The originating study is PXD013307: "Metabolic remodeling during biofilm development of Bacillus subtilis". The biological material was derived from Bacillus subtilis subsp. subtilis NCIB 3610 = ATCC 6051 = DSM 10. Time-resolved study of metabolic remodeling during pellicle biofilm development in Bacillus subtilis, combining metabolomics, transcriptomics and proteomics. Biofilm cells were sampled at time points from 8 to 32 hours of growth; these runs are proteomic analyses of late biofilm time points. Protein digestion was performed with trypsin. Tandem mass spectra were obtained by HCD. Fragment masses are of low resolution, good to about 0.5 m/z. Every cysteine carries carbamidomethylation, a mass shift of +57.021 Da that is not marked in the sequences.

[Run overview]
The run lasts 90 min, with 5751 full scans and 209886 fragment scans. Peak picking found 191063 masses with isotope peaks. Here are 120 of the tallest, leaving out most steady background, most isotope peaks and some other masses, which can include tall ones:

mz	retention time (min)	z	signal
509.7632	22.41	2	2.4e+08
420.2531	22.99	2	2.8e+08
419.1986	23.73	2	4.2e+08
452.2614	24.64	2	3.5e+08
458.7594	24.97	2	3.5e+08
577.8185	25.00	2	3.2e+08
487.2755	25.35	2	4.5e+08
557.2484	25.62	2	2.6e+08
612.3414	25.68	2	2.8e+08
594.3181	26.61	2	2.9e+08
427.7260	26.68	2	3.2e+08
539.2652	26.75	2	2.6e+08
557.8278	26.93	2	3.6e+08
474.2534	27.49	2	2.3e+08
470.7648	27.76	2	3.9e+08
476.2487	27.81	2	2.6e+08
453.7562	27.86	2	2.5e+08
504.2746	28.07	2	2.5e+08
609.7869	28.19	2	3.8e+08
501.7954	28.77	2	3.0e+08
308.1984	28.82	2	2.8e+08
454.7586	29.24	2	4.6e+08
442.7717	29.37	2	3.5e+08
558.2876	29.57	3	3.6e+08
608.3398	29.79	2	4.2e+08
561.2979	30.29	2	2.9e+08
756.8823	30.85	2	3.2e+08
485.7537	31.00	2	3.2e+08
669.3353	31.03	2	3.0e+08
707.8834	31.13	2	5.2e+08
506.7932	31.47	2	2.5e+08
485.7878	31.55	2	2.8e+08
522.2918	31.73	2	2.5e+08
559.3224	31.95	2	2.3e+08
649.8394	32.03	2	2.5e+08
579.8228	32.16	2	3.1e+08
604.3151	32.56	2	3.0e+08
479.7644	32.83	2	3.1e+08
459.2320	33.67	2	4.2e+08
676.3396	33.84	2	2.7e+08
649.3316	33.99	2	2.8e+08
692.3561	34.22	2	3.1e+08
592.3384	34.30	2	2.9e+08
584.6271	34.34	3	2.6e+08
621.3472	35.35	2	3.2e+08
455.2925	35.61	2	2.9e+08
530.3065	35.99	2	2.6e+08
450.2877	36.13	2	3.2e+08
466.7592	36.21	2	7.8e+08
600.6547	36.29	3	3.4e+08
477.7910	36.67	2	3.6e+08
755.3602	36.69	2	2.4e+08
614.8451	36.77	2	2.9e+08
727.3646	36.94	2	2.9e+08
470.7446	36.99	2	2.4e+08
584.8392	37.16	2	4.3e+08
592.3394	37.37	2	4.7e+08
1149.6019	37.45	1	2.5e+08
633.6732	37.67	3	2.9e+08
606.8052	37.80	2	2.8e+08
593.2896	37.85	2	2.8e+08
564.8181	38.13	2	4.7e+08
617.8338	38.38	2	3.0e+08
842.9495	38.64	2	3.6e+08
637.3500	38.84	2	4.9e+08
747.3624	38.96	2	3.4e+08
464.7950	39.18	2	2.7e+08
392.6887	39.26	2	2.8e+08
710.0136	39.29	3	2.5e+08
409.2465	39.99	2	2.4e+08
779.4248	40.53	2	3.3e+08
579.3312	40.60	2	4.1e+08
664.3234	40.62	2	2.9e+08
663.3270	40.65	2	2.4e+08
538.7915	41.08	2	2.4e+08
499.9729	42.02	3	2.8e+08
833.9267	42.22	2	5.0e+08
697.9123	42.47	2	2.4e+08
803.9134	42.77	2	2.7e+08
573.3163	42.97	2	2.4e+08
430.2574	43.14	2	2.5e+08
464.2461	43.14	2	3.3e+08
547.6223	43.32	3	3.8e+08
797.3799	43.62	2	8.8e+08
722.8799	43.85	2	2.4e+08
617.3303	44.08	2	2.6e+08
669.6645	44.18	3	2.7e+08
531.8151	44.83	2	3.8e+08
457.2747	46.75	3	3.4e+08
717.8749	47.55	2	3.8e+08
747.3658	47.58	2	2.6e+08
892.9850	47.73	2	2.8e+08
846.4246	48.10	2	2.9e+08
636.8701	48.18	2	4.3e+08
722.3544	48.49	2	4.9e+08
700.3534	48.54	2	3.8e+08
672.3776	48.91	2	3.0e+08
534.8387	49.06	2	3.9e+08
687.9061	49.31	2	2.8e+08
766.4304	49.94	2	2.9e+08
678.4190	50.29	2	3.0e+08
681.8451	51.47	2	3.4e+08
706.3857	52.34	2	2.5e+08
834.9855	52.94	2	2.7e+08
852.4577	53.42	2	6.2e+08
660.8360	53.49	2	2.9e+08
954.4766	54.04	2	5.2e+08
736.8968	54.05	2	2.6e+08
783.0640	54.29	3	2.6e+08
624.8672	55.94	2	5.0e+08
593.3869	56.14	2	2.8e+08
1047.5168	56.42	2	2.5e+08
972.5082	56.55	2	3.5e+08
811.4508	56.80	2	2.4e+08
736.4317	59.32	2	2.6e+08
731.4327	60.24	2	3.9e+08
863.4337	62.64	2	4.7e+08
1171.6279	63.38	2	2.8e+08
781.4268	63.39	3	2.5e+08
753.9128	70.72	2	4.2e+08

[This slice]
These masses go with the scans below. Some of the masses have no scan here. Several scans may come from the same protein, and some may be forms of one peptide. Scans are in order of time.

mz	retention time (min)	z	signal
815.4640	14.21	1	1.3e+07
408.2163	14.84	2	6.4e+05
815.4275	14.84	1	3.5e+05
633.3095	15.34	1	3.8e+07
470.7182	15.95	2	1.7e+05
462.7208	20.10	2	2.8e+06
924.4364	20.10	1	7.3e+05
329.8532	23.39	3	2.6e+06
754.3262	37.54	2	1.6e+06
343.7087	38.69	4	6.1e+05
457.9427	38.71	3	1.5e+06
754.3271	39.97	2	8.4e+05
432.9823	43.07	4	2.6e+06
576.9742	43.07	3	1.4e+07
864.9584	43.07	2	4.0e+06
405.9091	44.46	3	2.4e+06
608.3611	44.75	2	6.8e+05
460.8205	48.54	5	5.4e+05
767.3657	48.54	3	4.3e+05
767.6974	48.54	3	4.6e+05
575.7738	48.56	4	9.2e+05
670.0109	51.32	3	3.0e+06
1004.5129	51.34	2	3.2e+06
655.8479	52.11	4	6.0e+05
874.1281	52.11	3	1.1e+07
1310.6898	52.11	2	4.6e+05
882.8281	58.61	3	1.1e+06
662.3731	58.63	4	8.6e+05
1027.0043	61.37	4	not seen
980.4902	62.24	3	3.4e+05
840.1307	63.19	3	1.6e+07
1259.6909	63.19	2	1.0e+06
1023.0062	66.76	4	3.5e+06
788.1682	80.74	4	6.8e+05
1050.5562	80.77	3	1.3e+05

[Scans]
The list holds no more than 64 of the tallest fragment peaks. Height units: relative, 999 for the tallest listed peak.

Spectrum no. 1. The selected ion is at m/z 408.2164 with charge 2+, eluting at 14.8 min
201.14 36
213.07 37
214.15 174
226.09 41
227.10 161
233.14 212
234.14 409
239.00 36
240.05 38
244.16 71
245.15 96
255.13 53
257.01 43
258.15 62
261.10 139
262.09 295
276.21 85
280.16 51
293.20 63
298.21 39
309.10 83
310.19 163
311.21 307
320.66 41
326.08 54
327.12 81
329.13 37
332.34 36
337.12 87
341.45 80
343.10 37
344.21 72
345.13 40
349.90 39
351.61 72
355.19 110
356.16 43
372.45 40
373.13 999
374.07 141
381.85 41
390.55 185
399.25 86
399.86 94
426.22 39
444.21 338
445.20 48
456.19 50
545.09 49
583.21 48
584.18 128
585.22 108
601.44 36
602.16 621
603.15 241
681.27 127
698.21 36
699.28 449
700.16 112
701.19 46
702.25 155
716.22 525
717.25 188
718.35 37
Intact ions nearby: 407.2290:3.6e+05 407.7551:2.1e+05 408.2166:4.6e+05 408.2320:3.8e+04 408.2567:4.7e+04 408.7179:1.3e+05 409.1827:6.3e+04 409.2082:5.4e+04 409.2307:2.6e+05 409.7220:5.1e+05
Likeliest peptide: VNGTAPEK
Certainty: 99%
Source protein: N-acetyldiaminopimelate deacetylase (ykuR, O34916)
Fragment annotation: b2 = 214.15, y2-H2O = 258.15, y2 = 276.21, b4-NH3 or y3-H2O = 355.19, y3 = 373.13, y3 M+1 = 374.07, parent-H2O++ = 399.25, y4 = 444.21, y4 M+1 = 445.20, y6-H2O = 584.18, y6 = 602.16, y6 M+1 = 603.15, y7-H2O = 698.21, y7 = 716.22, y7 M+1 = 717.25

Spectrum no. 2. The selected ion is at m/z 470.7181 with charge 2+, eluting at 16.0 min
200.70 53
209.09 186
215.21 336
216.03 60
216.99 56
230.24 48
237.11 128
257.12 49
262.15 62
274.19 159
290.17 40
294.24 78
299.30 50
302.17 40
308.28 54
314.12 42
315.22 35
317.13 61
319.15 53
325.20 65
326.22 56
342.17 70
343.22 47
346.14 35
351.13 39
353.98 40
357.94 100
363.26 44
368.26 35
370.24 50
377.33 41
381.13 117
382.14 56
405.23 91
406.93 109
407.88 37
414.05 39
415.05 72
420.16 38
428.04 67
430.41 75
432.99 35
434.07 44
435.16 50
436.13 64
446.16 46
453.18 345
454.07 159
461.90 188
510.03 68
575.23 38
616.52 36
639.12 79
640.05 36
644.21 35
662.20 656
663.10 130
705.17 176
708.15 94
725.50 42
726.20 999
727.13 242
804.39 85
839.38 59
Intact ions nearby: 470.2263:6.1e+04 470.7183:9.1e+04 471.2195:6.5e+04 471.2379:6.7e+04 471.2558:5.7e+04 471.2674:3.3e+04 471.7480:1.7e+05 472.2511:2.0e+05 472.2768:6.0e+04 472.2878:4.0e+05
Likeliest peptide: TLSEESM[Oxidation]K
Certainty: 99%
Source protein: N-acetyldiaminopimelate deacetylase (ykuR, O34916)
Fragment annotation: b2 = 215.21, a3 = 274.19, y2 = 294.24, b3 = 302.17, y3 = 381.13, parent-H2O++ = 461.90, y5 = 639.12, y5 M+1 = 640.05, y6-H2O = 708.15, y6 = 726.20, y6 M+1 = 727.13, y7 = 839.38

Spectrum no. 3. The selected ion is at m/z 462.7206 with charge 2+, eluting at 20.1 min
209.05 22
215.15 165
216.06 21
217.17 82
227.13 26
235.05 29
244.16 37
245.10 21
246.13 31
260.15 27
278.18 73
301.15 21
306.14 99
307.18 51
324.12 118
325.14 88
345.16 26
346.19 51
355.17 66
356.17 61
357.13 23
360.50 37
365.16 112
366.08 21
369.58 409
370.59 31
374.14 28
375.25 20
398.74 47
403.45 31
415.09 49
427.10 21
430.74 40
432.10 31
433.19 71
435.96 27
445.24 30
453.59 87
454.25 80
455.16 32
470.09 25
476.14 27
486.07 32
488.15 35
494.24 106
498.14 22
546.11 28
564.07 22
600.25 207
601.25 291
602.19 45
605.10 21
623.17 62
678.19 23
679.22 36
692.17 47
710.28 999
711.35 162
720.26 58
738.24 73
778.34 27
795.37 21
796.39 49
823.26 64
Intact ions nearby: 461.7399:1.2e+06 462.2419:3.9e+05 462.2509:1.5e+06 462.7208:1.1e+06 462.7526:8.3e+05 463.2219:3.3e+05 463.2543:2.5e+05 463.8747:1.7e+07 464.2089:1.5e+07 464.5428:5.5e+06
Against scan 2, this peptide measures about 16.00 Da lighter. The peaks in common include that scan's b2. Moved by the same mass: that scan's y2 to 278.18, y3 to 365.16, y5 to 623.17, y6 to 710.28.
Likeliest peptide: TLSEESMK
Certainty: 99%
Source protein: N-acetyldiaminopimelate deacetylase (ykuR, O34916)
Fragment annotation: b2 = 215.15, y2-H2O = 260.15, y2 = 278.18, y3 = 365.16, y3 M+1 = 366.08, parent-H2O++ = 453.59, y4 = 494.24, y5 = 623.17, y6 = 710.28, y6 M+1 = 711.35, b7 = 778.34

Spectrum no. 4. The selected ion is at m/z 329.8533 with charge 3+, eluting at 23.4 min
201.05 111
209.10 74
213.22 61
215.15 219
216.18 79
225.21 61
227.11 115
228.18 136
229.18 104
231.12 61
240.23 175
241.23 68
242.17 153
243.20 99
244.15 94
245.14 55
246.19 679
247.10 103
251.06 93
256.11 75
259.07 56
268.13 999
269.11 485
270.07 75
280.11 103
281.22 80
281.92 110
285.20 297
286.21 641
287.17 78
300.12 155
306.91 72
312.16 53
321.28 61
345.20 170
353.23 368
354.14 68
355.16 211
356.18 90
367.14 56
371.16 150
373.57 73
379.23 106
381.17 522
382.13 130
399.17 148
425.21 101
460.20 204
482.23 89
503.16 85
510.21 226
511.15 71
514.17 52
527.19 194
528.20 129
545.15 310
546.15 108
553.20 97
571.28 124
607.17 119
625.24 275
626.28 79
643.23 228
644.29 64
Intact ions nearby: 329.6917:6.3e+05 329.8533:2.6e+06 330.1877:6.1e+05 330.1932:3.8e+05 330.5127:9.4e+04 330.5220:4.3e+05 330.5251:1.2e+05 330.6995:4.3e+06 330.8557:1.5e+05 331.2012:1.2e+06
Likeliest peptide: ERIEDVVK
Certainty: 98%
Source protein: N-acetyldiaminopimelate deacetylase (ykuR, O34916)
Fragment annotation: y2 = 246.19, b2-H2O = 268.13, b2 or y5-H2O++ = 286.21, y3 = 345.20, a3 = 371.16, b3-H2O = 381.17, b3 = 399.17, y4 = 460.20, b4-H2O = 510.21, b4-H2O M+1 = 511.15, b5-H2O = 625.24, b5-H2O M+1 = 626.28, b5 = 643.23, b5 M+1 = 644.29

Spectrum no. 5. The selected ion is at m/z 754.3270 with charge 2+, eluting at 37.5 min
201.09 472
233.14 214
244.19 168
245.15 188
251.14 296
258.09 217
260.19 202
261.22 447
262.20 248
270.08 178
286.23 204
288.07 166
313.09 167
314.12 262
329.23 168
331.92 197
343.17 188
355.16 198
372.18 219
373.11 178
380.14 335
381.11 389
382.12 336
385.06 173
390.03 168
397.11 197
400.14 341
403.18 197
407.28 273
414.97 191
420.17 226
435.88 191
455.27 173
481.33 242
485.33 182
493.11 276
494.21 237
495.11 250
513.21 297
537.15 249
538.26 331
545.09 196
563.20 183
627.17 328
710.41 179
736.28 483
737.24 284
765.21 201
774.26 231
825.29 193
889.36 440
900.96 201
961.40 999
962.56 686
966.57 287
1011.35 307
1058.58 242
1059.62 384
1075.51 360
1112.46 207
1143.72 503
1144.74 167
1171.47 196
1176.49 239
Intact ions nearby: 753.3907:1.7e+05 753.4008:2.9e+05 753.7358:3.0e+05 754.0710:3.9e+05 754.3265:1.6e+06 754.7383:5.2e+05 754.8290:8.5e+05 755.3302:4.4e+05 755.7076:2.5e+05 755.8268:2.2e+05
Likeliest peptide: EAMTGEDFGYM[Oxidation]LK
Certainty: 99%
Source protein: N-acetyldiaminopimelate deacetylase (ykuR, O34916)
Fragment annotation: b2 = 201.09, y2 = 260.19, b3-H2O = 314.12, y3 = 407.28, y9++ = 538.26, y5 = 627.17, y6 = 774.26, y7 = 889.36, y9 = 1075.51, y10 = 1176.49

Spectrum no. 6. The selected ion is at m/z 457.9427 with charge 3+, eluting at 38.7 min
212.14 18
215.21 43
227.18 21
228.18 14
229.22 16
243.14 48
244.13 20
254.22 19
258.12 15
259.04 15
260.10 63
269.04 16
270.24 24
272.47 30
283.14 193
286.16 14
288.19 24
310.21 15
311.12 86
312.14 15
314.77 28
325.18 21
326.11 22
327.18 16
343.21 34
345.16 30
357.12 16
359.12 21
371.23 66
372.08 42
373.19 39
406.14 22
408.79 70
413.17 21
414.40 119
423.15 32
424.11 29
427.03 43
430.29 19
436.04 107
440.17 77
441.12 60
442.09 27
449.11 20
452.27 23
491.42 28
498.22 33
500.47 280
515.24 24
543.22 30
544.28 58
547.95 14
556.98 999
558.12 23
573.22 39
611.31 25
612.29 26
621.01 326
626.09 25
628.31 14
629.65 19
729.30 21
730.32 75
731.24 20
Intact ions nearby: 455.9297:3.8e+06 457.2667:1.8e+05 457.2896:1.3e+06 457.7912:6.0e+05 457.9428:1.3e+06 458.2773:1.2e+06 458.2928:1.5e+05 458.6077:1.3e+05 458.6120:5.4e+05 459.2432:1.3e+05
Likeliest peptide: MKIEELIAIRR
Certainty: 99%
Source protein: N-acetyldiaminopimelate deacetylase (ykuR, O34916)
Fragment annotation: b2 = 260.10, y10+++ = 414.40, y7++ = 436.04, y8++ = 500.47, y9++ = 556.98, y10++ = 621.01

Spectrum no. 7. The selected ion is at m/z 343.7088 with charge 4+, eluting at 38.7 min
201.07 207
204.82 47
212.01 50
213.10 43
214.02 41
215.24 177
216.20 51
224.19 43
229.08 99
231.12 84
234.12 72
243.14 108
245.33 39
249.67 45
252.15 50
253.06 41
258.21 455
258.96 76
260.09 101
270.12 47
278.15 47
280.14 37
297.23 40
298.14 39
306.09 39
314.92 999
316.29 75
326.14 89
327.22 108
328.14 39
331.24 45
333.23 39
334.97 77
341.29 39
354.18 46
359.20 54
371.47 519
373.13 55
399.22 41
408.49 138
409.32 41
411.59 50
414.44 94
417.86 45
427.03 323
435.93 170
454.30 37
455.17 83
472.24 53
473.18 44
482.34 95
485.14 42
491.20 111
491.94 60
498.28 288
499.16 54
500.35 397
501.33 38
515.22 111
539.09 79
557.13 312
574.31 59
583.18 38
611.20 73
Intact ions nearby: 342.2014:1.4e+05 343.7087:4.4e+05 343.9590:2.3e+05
Same neutral mass as scan 6, at another charge and at about the same time. The peaks in common include scan 6's b2, y7++, y8++, y9++ and y10+++.
Likeliest peptide: MKIEELIAIRR
Certainty: 99%
Source protein: N-acetyldiaminopimelate deacetylase (ykuR, O34916)
Fragment annotation: b2-NH3 = 243.14, y4++ = 258.21, b2 = 260.09, y5++ = 314.92, y2 = 331.24, y6++ = 371.47, y10+++ = 414.44, y7++ = 435.93, y4-NH3 = 498.28, y4-NH3 M+1 = 499.16, y8++ = 500.35, y4 = 515.22, y9++ = 557.13

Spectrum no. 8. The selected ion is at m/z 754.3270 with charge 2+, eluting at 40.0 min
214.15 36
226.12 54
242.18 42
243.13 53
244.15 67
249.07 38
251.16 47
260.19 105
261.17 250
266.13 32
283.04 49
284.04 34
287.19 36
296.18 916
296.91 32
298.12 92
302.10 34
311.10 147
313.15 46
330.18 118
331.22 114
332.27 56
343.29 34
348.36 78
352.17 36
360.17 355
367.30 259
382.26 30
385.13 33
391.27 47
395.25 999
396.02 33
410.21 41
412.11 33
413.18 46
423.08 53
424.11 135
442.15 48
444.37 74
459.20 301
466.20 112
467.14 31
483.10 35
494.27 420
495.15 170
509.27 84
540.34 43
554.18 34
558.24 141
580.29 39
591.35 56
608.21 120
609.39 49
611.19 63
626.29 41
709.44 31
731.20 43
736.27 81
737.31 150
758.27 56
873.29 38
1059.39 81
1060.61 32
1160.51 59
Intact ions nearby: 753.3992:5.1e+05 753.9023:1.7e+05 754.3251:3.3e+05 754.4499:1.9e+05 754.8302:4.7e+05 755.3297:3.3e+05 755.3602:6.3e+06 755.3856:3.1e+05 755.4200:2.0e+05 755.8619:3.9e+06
Likeliest peptide: EAM[Oxidation]TGEDFGYMLK
Certainty: 90%
Source protein: N-acetyldiaminopimelate deacetylase (ykuR, O34916)
Fragment annotation: y2-H2O = 242.18, y2-NH3 = 243.13, y2 = 260.19, b3-H2O = 330.18, y3 = 391.27, y4 = 554.18, y5 = 611.19, y6 = 758.27, y7 = 873.29, y9 = 1059.39, y10 = 1160.51

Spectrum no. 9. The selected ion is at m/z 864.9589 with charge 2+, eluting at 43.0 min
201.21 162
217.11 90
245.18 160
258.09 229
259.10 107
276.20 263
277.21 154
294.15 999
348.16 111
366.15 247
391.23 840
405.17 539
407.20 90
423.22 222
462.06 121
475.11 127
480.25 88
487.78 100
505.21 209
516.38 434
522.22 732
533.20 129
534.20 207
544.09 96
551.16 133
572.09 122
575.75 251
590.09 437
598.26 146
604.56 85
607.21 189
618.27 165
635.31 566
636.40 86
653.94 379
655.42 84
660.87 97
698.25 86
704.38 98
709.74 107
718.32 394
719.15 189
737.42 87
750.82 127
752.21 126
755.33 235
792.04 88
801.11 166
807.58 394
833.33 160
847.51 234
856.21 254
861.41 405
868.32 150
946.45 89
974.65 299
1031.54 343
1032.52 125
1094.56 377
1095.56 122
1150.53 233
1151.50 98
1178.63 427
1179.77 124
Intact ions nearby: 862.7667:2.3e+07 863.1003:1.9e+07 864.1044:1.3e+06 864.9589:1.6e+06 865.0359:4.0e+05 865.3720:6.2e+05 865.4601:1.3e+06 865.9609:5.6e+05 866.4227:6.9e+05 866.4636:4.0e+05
Likeliest peptide: DLHRIPELGFQEFK
Certainty: 99%
Source protein: N-acetyldiaminopimelate deacetylase (ykuR, O34916)
Fragment annotation: y2-H2O = 276.20, y2 = 294.15, b3-H2O = 348.16, b3 = 366.15, y3-H2O = 405.17, y3 = 423.22, b4-NH3 = 505.21, b9++ = 516.38, b4 = 522.22, y4-NH3 = 534.20, y4 = 551.16, b10++ = 590.09, y10++ = 604.56, b5-NH3 = 618.27, b5 = 635.31, b5 M+1 = 636.40, b11++ = 653.94, y5 = 698.25, a6 = 704.38, b12++ = 718.32, y6 = 755.33, b13++ = 792.04, y13++ = 807.58, parent-H2O++ = 856.21, b7 = 861.41, y7 = 868.32, b8 = 974.65, b9 = 1031.54, b9 M+1 = 1032.52, y9 = 1094.56, y9 M+1 = 1095.56, b10 = 1178.63, b10 M+1 = 1179.77

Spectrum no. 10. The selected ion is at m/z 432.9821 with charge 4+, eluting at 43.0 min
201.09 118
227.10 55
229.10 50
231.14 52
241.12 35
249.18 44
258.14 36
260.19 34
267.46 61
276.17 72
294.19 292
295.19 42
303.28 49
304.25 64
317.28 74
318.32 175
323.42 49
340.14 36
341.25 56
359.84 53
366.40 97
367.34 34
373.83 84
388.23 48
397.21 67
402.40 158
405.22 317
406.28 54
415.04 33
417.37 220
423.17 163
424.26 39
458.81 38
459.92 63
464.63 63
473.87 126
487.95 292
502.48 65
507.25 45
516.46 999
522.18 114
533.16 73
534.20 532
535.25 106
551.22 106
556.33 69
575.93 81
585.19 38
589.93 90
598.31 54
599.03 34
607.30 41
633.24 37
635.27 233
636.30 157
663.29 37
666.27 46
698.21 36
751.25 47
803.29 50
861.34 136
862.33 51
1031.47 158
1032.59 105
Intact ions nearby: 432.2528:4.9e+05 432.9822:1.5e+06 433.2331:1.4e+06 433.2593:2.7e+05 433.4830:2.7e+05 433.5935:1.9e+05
The same neutral mass as scan 9, at another charge and at about the same time. Recurring here: scan 9's b7, b9, b9++, b10++, y2, y3, y4 and y5.
Likeliest peptide: DLHRIPELGFQEFK
Certainty: 99%
Source protein: N-acetyldiaminopimelate deacetylase (ykuR, O34916)
Fragment annotation: a2 = 201.09, b2 = 229.10, y2 = 294.19, b5++ = 318.32, y3-H2O = 405.22, y3-H2O M+1 = 406.28, y3 = 423.17, y3 M+1 = 424.26, b8++ = 487.95, b9++ = 516.46, b4 = 522.18, y4-H2O = 533.16, y4-NH3 = 534.20, y4-NH3 M+1 = 535.25, y4 = 551.22, b10++ = 589.93, a5 = 607.30, b5 = 635.27, y5 = 698.21, b7 = 861.34, b7 M+1 = 862.33, b9 = 1031.47, b9 M+1 = 1032.59

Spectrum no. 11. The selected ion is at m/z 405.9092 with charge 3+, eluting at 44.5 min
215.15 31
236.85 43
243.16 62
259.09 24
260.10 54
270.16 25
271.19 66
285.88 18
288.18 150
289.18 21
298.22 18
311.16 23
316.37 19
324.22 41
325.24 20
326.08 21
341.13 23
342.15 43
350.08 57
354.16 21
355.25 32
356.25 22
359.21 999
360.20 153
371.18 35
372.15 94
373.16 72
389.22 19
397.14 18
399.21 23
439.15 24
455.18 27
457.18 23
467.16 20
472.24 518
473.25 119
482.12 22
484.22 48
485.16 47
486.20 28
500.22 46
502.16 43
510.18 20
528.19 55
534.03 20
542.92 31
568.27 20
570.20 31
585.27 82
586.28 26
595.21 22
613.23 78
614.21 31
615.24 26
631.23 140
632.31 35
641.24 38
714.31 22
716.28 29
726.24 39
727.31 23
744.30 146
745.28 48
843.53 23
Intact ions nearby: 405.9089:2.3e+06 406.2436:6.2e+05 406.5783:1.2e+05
Likeliest peptide: MKIEELIAIR
Certainty: 99%
Source protein: N-acetyldiaminopimelate deacetylase (ykuR, O34916)
Fragment annotation: b2 = 260.10, y2-H2O = 270.16, y2 = 288.18, y3-H2O = 341.13, y3-NH3 = 342.15, y3 = 359.21, y3 M+1 = 360.20, y4 = 472.24, y4 M+1 = 473.25, b4-H2O = 484.22, b4 = 502.16, y9++ = 542.92, y5 = 585.27, y5 M+1 = 586.28, b5-H2O = 613.23, b5 = 631.23, b5 M+1 = 632.31, y6 = 714.31, b6 = 744.30, b6 M+1 = 745.28

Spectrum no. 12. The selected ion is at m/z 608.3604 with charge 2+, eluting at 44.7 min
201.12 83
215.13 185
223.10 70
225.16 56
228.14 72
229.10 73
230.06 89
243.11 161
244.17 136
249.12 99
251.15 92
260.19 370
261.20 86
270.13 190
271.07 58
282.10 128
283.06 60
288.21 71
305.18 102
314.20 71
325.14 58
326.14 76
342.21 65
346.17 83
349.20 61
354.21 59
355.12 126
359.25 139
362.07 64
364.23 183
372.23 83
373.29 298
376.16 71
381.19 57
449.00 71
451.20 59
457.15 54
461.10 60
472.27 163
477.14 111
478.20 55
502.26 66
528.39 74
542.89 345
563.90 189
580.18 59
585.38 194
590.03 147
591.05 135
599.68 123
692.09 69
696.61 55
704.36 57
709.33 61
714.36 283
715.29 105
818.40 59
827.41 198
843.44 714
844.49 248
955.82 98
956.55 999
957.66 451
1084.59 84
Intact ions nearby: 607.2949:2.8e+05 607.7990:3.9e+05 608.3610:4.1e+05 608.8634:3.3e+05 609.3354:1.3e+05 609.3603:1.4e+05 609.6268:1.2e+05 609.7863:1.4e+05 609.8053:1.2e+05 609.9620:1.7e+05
The same neutral mass as scan 11, in a different charge state and at about the same time. Shared peaks include that scan's b2, b4, y2, y3, y4, y5, y6 and y9++.
Likeliest peptide: MKIEELIAIR
Certainty: 99%
Source protein: N-acetyldiaminopimelate deacetylase (ykuR, O34916)
Fragment annotation: b2-NH3 = 243.11, b2 = 260.19, y2-H2O = 270.13, y2 = 288.21, y3-NH3 = 342.21, b3-H2O = 355.12, y3 = 359.25, b3 = 373.29, y4 = 472.27, b4 = 502.26, y9++ = 542.89, y5 = 585.38, y6 = 714.36, y6 M+1 = 715.29, y7 = 843.44, y7 M+1 = 844.49, y8 = 956.55, y8 M+1 = 957.66, y9 = 1084.59

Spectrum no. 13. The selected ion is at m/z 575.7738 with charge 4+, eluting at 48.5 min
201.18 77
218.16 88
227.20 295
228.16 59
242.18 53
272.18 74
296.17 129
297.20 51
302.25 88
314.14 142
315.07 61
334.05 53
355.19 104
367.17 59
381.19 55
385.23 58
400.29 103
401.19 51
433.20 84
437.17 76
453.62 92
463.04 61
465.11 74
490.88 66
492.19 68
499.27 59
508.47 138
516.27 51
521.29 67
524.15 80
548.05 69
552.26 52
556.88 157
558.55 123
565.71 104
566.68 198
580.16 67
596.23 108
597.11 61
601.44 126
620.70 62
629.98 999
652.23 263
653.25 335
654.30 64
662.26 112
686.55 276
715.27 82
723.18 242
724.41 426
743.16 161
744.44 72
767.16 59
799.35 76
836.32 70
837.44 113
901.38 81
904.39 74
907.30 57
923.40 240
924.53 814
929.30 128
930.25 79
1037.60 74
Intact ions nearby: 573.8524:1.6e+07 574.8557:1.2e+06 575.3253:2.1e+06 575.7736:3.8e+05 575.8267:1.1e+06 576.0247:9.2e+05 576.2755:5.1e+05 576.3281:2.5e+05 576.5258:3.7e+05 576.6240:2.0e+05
Likeliest peptide: YPGFMFWLGADSEHGLHHAK
Certainty: 99%
Source protein: N-acetyldiaminopimelate deacetylase (ykuR, O34916)
Fragment annotation: y2 = 218.16, y3 = 355.19, y7++ = 400.29, b4 = 465.11, y4 = 492.19, y9++ = 508.47, y10-H2O++ = 556.88, y10++ = 565.71, b5 = 596.23, y11++ = 601.44, y12++ = 629.98, y6 = 662.26, y13++ or b12++ = 686.55, a6 = 715.27, b6 = 743.16, y7 = 799.35, a7 = 901.38, b7 = 929.30, b7 M+1 = 930.25

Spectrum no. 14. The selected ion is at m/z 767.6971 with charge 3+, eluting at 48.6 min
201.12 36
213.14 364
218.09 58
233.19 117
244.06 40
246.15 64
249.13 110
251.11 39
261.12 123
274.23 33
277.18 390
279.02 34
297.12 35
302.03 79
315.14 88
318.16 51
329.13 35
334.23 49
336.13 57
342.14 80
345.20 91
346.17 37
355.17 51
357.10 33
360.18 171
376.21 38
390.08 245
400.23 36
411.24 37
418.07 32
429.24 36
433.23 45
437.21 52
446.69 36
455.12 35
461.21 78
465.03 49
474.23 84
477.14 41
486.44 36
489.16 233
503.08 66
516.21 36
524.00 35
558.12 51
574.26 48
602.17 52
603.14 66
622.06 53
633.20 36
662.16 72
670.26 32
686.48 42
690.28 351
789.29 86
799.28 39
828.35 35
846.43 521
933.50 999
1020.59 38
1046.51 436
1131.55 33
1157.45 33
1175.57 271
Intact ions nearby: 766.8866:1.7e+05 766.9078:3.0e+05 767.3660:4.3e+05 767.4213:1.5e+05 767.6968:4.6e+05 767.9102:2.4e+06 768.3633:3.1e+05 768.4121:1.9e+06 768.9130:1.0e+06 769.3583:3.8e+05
Likeliest peptide: YPGFMFWLGADSEHGLHHAK at M+1
Certainty: 90%
Source protein: N-acetyldiaminopimelate deacetylase (ykuR, O34916)
Fragment annotation: y2-NH3 = 201.12, y2 = 218.09, a2 or b4++ = 233.19, b2 = 261.12, b3 = 318.16, y3 = 355.17, y4-H2O = 474.23, y13++ = 686.48, y7 = 799.28, y18++ = 1020.59

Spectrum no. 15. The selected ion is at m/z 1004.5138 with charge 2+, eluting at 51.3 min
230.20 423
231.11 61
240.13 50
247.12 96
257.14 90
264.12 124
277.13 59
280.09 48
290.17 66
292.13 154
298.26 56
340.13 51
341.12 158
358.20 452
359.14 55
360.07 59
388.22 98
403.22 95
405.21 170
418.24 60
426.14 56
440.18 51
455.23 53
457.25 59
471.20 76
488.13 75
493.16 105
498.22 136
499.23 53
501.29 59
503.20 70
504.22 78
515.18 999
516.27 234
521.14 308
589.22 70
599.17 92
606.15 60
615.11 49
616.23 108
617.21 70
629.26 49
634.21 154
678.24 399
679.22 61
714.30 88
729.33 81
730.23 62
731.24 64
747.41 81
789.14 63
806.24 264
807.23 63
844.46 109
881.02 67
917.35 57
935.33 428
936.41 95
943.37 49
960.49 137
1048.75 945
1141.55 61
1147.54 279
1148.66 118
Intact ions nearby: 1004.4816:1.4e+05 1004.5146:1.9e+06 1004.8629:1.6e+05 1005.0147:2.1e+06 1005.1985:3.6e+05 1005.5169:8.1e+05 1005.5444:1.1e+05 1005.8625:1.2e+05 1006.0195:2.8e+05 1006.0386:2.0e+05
Likeliest peptide: TQQYLLNVLEQYPQDR
Certainty: 99%
Source protein: N-acetyldiaminopimelate deacetylase (ykuR, O34916)
Fragment annotation: b2 = 230.20, y2 = 290.17, b3-H2O = 340.13, b3-NH3 = 341.12, b3 = 358.20, b3 M+1 = 359.14, y3 = 418.24, a4 = 493.16, y4-NH3 = 498.22, y4-NH3 M+1 = 499.23, b4-H2O = 503.20, b4-NH3 = 504.22, y4 = 515.18, y4 M+1 = 516.27, b4 = 521.14, b5-H2O = 616.23, b5 = 634.21, y5 = 678.24, y5 M+1 = 679.22, b6-H2O = 729.33, b6 = 747.41, y6 = 806.24, y6 M+1 = 807.23, b7-NH3 = 844.46, y7-H2O = 917.35, y7 = 935.33, y7 M+1 = 936.41, b8-NH3 = 943.37, b8 = 960.49, y9 = 1147.54, y9 M+1 = 1148.66

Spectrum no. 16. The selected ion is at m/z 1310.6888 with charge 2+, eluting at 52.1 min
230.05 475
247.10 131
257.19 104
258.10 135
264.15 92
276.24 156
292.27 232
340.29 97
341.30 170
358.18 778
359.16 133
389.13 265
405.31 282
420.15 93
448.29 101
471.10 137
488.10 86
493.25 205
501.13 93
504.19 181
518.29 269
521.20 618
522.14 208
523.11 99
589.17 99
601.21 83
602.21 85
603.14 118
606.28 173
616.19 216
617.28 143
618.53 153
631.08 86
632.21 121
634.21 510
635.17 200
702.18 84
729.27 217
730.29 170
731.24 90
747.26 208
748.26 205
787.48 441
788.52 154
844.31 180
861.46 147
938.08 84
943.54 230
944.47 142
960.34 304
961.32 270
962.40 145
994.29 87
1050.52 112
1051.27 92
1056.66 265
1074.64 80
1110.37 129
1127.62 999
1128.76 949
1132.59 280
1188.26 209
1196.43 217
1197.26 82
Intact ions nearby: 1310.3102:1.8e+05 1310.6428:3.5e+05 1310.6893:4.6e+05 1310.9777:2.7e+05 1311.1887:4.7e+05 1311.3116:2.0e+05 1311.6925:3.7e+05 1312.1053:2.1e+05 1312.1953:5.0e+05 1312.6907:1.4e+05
Against scan 15, the neutral mass is about 612.35 Da heavier. The peaks in common include scan 15's b2, b3, b4, b5, b6 and b8. Moved by the same mass: that scan's y4 to 1127.62 (y9 here).
Likeliest peptide: TQQYLLNVLEQYPQDRIEIEK
Certainty: 99%
Source protein: N-acetyldiaminopimelate deacetylase (ykuR, O34916)
Fragment annotation: b2 = 230.05, y2-H2O = 258.10, y2 = 276.24, b3 = 358.18, b3 M+1 = 359.16, y3 = 389.13, a4 = 493.25, y4-NH3 = 501.13, b4-NH3 = 504.19, y4 = 518.29, b4 = 521.20, b4 M+1 = 522.14, a5 = 606.28, b5-H2O = 616.19, b5 = 634.21, b5 M+1 = 635.17, b6-H2O = 729.27, b6 = 747.26, y6 = 787.48, y6 M+1 = 788.52, b7-NH3 = 844.31, b7 = 861.46, b8-NH3 = 943.54, b8-NH3 M+1 = 944.47, b8 = 960.34, y17++ = 1050.52, b9-NH3 = 1056.66, y9 = 1127.62

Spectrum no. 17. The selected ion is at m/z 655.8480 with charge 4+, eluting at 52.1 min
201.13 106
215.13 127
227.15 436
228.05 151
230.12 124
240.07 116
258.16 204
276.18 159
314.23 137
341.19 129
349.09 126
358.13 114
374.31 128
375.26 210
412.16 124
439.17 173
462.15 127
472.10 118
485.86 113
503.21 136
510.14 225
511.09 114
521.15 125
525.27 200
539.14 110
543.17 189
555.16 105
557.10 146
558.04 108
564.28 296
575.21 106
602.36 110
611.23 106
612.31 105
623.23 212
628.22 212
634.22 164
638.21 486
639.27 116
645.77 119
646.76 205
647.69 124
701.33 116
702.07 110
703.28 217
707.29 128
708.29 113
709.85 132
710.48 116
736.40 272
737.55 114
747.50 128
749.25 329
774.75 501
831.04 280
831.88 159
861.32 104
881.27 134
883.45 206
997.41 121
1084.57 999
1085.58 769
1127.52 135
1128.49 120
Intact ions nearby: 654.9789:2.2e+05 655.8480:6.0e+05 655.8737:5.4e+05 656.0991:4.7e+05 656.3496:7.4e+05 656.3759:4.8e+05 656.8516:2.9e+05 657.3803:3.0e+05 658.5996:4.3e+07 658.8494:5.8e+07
Same neutral mass as scan 16, at another charge and at about the same time. Recurring here: scan 16's b2, b3, b4, b5, b7, y2 and y9.
Likeliest peptide: TQQYLLNVLEQYPQDRIEIEK
Certainty: 99%
Source protein: N-acetyldiaminopimelate deacetylase (ykuR, O34916)
Fragment annotation: b2 = 230.12, y2-H2O = 258.16, y2 = 276.18, b3-NH3 = 341.19, b3 = 358.13, b4-H2O = 503.21, b4 = 521.15, b5 = 634.22, y10++ = 645.77, y11++ = 709.85, b6 or b12++ = 747.50, y18-H2O+++ = 749.25, y12++ = 774.75, y13++ = 831.04, b7 = 861.32, y9 = 1127.52, y9 M+1 = 1128.49

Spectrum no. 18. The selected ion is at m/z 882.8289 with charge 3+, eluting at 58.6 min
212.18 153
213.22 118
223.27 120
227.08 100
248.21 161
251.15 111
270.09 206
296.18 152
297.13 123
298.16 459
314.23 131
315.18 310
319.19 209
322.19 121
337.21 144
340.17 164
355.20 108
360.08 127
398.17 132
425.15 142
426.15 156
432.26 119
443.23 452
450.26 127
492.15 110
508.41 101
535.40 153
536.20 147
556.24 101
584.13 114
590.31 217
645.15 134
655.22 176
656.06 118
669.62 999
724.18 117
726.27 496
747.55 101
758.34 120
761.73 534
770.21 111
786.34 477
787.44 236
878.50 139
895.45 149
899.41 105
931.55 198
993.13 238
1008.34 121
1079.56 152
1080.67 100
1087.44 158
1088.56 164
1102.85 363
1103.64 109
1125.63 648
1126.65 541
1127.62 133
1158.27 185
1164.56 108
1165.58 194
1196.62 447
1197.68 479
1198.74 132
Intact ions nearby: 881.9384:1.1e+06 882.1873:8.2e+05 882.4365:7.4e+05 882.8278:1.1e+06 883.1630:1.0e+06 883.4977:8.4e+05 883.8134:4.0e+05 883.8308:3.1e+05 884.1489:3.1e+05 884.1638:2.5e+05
Likeliest peptide: KWQPDFITALHIAPELPVGTIATK
Certainty: 99%
Source protein: N-acetyldiaminopimelate deacetylase (ykuR, O34916)
Fragment annotation: y2 = 248.21, b2-NH3 = 298.16, b2 = 315.18, y3 = 319.19, b3-H2O = 425.15, b3-NH3 = 426.15, y4 = 432.26, b3 = 443.23, y9++ = 450.26, y6 = 590.31, b5 or y13++ = 655.22, b11++ = 669.62, y14++ = 724.18, b12++ = 726.27, b13++ = 761.73, y8 = 786.34, y8 M+1 = 787.44, y9 = 899.41, b9 = 1087.44, y21++ = 1102.85, y11 = 1125.63, y11 M+1 = 1126.65, b21++ = 1164.56, y12 = 1196.62

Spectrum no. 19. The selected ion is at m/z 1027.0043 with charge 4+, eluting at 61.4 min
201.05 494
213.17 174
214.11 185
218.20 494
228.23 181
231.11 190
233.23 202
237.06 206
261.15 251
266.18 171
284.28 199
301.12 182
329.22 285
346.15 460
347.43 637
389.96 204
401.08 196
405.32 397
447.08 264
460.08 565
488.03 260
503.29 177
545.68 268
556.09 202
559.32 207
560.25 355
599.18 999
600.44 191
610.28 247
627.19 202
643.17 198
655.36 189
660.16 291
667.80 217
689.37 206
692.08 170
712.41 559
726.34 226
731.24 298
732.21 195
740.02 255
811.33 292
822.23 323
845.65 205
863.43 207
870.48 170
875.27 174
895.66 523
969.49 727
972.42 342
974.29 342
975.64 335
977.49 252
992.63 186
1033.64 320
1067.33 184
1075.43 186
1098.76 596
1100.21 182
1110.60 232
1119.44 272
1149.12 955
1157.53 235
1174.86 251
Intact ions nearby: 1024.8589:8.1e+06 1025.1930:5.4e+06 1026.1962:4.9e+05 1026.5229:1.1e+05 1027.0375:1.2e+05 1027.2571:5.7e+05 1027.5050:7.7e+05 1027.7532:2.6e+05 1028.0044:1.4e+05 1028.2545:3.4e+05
Likeliest peptide: VTYPSVYHQVYNTSGLTEEFM[Oxidation]SFVAEHQLATVIEAK
Certainty: 99%
Source protein: N-acetyldiaminopimelate deacetylase (ykuR, O34916)
Fragment annotation: b2 = 201.05, y2 = 218.20, y4 = 460.08, y5 = 559.32, y6-NH3 = 643.17, y12++ = 655.36, y6 = 660.16, y18+++ = 689.37, y7 = 731.24, y16++ = 895.66, y9 = 972.42, y18++ = 1033.64, b9 = 1075.43, b10-NH3 = 1157.53

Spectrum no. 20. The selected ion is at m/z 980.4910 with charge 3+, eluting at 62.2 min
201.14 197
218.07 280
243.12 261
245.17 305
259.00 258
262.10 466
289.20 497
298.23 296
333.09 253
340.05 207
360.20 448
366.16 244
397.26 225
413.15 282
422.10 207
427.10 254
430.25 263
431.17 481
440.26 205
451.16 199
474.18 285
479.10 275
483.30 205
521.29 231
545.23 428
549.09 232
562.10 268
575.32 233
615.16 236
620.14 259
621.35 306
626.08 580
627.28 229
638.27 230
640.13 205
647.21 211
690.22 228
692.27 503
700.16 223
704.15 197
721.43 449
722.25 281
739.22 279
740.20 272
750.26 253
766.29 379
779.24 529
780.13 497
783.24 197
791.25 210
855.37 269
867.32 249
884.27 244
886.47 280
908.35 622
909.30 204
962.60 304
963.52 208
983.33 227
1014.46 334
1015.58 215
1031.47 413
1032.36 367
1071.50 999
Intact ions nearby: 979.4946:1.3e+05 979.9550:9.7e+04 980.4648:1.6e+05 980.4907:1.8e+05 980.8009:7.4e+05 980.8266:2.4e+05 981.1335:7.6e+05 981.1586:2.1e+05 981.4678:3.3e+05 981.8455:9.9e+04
Likeliest peptide: HDLLFLFQPAEEGPGGAEPMLESDVLK
Certainty: 90%
Source protein: N-acetyldiaminopimelate deacetylase (ykuR, O34916)
Fragment annotation: y2-NH3 = 243.12, b3 = 366.16, y4 = 474.18, b4 = 479.10, b5 = 626.08, y6 = 690.22, b6 = 739.22, y15++ = 750.26, b7 = 886.47, b8 = 1014.46, b8 M+1 = 1015.58, y9 = 1031.47

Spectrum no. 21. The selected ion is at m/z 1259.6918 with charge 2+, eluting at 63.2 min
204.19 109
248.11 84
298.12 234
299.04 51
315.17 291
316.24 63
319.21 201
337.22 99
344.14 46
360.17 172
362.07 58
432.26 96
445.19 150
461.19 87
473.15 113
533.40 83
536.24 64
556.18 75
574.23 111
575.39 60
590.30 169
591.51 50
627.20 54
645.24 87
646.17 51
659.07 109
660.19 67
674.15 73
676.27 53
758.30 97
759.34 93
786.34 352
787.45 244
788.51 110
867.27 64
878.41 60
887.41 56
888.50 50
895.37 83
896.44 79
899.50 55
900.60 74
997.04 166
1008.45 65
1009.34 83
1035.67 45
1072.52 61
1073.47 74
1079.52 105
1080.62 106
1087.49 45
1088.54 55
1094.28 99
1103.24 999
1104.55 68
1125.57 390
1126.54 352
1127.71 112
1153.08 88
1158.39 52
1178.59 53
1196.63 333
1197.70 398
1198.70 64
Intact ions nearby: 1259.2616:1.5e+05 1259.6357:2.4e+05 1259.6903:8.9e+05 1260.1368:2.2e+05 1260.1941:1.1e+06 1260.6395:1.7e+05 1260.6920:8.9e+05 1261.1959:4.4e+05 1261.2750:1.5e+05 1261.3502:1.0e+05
Against scan 18, the neutral mass is about 128.10 Da lighter. Shared peaks include scan 18's y2, y3, y4, y6, y8, y9, y11 and y12. Moved by the same mass: scan 18's b3 to 315.17 (b2 here).
Likeliest peptide: WQPDFITALHIAPELPVGTIATK
Certainty: 99%
Source protein: N-acetyldiaminopimelate deacetylase (ykuR, O34916)
Fragment annotation: y2 = 248.11, b2-NH3 = 298.12, b2 = 315.17, y3 = 319.21, y4 = 432.26, y5 = 533.40, y6 = 590.30, b5 = 674.15, y8 = 786.34, y9 = 899.50, b9 = 1072.52, y11 = 1125.57, y11 M+1 = 1126.54, y12-H2O = 1178.59, y12 = 1196.63

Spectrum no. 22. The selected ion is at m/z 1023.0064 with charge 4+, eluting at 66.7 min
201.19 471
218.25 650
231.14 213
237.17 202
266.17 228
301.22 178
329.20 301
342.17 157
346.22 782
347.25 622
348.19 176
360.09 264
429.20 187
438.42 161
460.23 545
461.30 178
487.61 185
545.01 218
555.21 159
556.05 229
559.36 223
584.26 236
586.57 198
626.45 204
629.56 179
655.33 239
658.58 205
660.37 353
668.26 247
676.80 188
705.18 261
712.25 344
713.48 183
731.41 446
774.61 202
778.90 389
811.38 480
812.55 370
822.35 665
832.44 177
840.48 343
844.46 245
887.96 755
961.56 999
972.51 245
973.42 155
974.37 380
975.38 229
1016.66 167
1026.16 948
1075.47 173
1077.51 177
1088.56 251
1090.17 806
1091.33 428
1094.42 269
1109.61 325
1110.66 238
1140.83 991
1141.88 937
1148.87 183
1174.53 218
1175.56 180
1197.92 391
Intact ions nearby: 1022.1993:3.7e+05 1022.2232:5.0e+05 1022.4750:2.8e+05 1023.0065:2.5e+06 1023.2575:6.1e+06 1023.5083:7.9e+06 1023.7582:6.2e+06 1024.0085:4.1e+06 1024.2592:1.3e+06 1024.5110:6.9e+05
Relative to scan 19, the neutral mass is about 15.99 Da lighter. The peaks in common include scan 19's b9, y2, y4, y5, y6, y7, y9 and y12++.
Likeliest peptide: VTYPSVYHQVYNTSGLTEEFMSFVAEHQLATVIEAK
Certainty: 99%
Source protein: N-acetyldiaminopimelate deacetylase (ykuR, O34916)
Fragment annotation: b2 = 201.19, y2 = 218.25, b4++ or y4++ = 231.14, y4 = 460.23, y5 = 559.36, y12++ = 655.33, y6 = 660.37, y13++ = 705.18, y7 = 731.41, y8 = 844.46, y9 = 972.51, y9 M+1 = 973.42, y18-H2O++ = 1016.66, b9 = 1075.47, y19++ = 1090.17, y10 = 1109.61, y10 M+1 = 1110.66, y20++ = 1140.83, b10 = 1174.53, b10 M+1 = 1175.56

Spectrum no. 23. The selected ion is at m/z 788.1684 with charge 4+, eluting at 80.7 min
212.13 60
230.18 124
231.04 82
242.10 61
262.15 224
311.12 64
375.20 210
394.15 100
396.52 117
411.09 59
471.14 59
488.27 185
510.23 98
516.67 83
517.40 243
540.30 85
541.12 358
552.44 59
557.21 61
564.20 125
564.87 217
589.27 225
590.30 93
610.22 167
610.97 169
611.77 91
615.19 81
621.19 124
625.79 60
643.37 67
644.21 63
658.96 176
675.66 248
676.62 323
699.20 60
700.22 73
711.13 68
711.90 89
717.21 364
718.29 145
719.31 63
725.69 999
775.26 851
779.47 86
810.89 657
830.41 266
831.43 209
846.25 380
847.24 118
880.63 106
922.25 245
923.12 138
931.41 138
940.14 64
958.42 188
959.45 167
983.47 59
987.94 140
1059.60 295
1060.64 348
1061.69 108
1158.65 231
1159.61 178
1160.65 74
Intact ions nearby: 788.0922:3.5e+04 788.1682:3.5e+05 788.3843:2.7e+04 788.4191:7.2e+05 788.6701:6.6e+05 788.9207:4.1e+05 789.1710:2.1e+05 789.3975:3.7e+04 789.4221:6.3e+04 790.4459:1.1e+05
Likeliest peptide: GGHAAYPHLAEDMVVAASTLVTQLQTIISR
Certainty: 99%
Source protein: N-acetyldiaminopimelate deacetylase (ykuR, O34916)
Fragment annotation: y2 = 262.15, y3 = 375.20, b5 = 394.15, y4 = 488.27, b6 = 557.21, y5 = 589.27, y5 M+1 = 590.30, b12++ = 610.22, b13++ = 675.66, y6 = 717.21, y6 M+1 = 718.29, b14++ or b22-H2O+++ = 725.69, b15++ = 775.26, y7 = 830.41, b17++ = 846.25, b19++ = 940.14, y8 or b10-NH3 = 958.42, y9 = 1059.60, y10 = 1158.65, y10 M+1 = 1159.61

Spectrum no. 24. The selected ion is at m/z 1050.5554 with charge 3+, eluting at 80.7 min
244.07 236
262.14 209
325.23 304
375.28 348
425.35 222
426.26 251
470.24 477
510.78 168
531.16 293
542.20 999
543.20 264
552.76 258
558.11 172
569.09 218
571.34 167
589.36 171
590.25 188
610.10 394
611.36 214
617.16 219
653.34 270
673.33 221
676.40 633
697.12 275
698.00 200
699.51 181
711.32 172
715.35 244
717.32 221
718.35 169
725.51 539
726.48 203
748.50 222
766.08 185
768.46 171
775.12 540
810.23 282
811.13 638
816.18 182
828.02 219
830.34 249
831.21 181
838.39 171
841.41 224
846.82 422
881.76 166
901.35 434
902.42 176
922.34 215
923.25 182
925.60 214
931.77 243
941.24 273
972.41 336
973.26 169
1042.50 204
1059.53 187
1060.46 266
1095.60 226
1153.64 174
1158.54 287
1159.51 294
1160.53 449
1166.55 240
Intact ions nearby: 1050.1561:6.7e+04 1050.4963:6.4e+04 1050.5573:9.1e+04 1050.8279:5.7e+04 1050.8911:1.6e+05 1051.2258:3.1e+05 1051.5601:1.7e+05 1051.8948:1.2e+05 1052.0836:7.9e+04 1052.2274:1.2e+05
The same neutral mass as scan 23, in a different charge state and at about the same time. Shared peaks include that scan's b15++, y2, y3, y5, y6, y7, y9 and y10.
Likeliest peptide: GGHAAYPHLAEDMVVAASTLVTQLQTIISR
Certainty: 90%
Source protein: N-acetyldiaminopimelate deacetylase (ykuR, O34916)
Fragment annotation: y2-H2O = 244.07, y2 = 262.14, y3 = 375.28, b11++ = 552.76, y5 = 589.36, b12++ = 610.10, y6 = 717.32, b14++ = 725.51, y14++ or b15-H2O++ = 766.08, b15++ = 775.12, b16++ = 810.23, y7 = 830.34, y9-NH3 = 1042.50, y9 = 1059.53, y10 = 1158.54, b23++ = 1160.53

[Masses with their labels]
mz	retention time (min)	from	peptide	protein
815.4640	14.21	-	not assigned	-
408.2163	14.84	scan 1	VNGTAPEK	ykuR
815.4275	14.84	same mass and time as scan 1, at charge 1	VNGTAPEK	ykuR
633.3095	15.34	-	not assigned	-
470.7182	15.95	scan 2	TLSEESM[Oxidation]K	ykuR
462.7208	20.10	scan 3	TLSEESMK	ykuR
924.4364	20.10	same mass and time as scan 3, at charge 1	TLSEESMK	ykuR
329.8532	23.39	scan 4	ERIEDVVK	ykuR
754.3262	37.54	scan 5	EAMTGEDFGYM[Oxidation]LK	ykuR
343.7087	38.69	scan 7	MKIEELIAIRR	ykuR
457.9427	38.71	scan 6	MKIEELIAIRR	ykuR
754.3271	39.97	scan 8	EAM[Oxidation]TGEDFGYMLK	ykuR
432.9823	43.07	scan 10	DLHRIPELGFQEFK	ykuR
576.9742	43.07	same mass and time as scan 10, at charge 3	DLHRIPELGFQEFK	ykuR
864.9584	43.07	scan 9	DLHRIPELGFQEFK	ykuR
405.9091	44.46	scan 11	MKIEELIAIR	ykuR
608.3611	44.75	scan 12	MKIEELIAIR	ykuR
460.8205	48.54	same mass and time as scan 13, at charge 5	YPGFMFWLGADSEHGLHHAK	ykuR
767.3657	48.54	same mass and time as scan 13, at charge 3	YPGFMFWLGADSEHGLHHAK	ykuR
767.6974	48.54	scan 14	YPGFMFWLGADSEHGLHHAK at M+1	ykuR
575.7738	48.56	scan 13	YPGFMFWLGADSEHGLHHAK	ykuR
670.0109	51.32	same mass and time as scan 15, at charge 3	TQQYLLNVLEQYPQDR	ykuR
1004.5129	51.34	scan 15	TQQYLLNVLEQYPQDR	ykuR
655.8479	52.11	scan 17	TQQYLLNVLEQYPQDRIEIEK	ykuR
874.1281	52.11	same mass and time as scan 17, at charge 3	TQQYLLNVLEQYPQDRIEIEK	ykuR
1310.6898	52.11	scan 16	TQQYLLNVLEQYPQDRIEIEK	ykuR
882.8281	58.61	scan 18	KWQPDFITALHIAPELPVGTIATK	ykuR
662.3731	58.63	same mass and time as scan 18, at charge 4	KWQPDFITALHIAPELPVGTIATK	ykuR
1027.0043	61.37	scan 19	VTYPSVYHQVYNTSGLTEEFM[Oxidation]SFVAEHQLATVIEAK	ykuR
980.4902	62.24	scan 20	HDLLFLFQPAEEGPGGAEPMLESDVLK	ykuR
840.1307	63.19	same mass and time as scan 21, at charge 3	WQPDFITALHIAPELPVGTIATK	ykuR
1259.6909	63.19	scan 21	WQPDFITALHIAPELPVGTIATK	ykuR
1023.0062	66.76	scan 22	VTYPSVYHQVYNTSGLTEEFMSFVAEHQLATVIEAK	ykuR
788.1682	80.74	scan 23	GGHAAYPHLAEDMVVAASTLVTQLQTIISR	ykuR
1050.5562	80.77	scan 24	GGHAAYPHLAEDMVVAASTLVTQLQTIISR	ykuR

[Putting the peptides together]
- Scans 1, 2, 3, 4, 5, 6, 7, 8, 9, 10, 11, 12, 13, 14, 15, 16, 17, 18, 19, 20, 21, 22, 23 and 24: 15 peptides of N-acetyldiaminopimelate deacetylase (ykuR, O34916). These scans cover residues 1-46, 55-62, 117-167, 186-215, 251-258, 262-269, 281-329 and 331-350 of its 374 residues.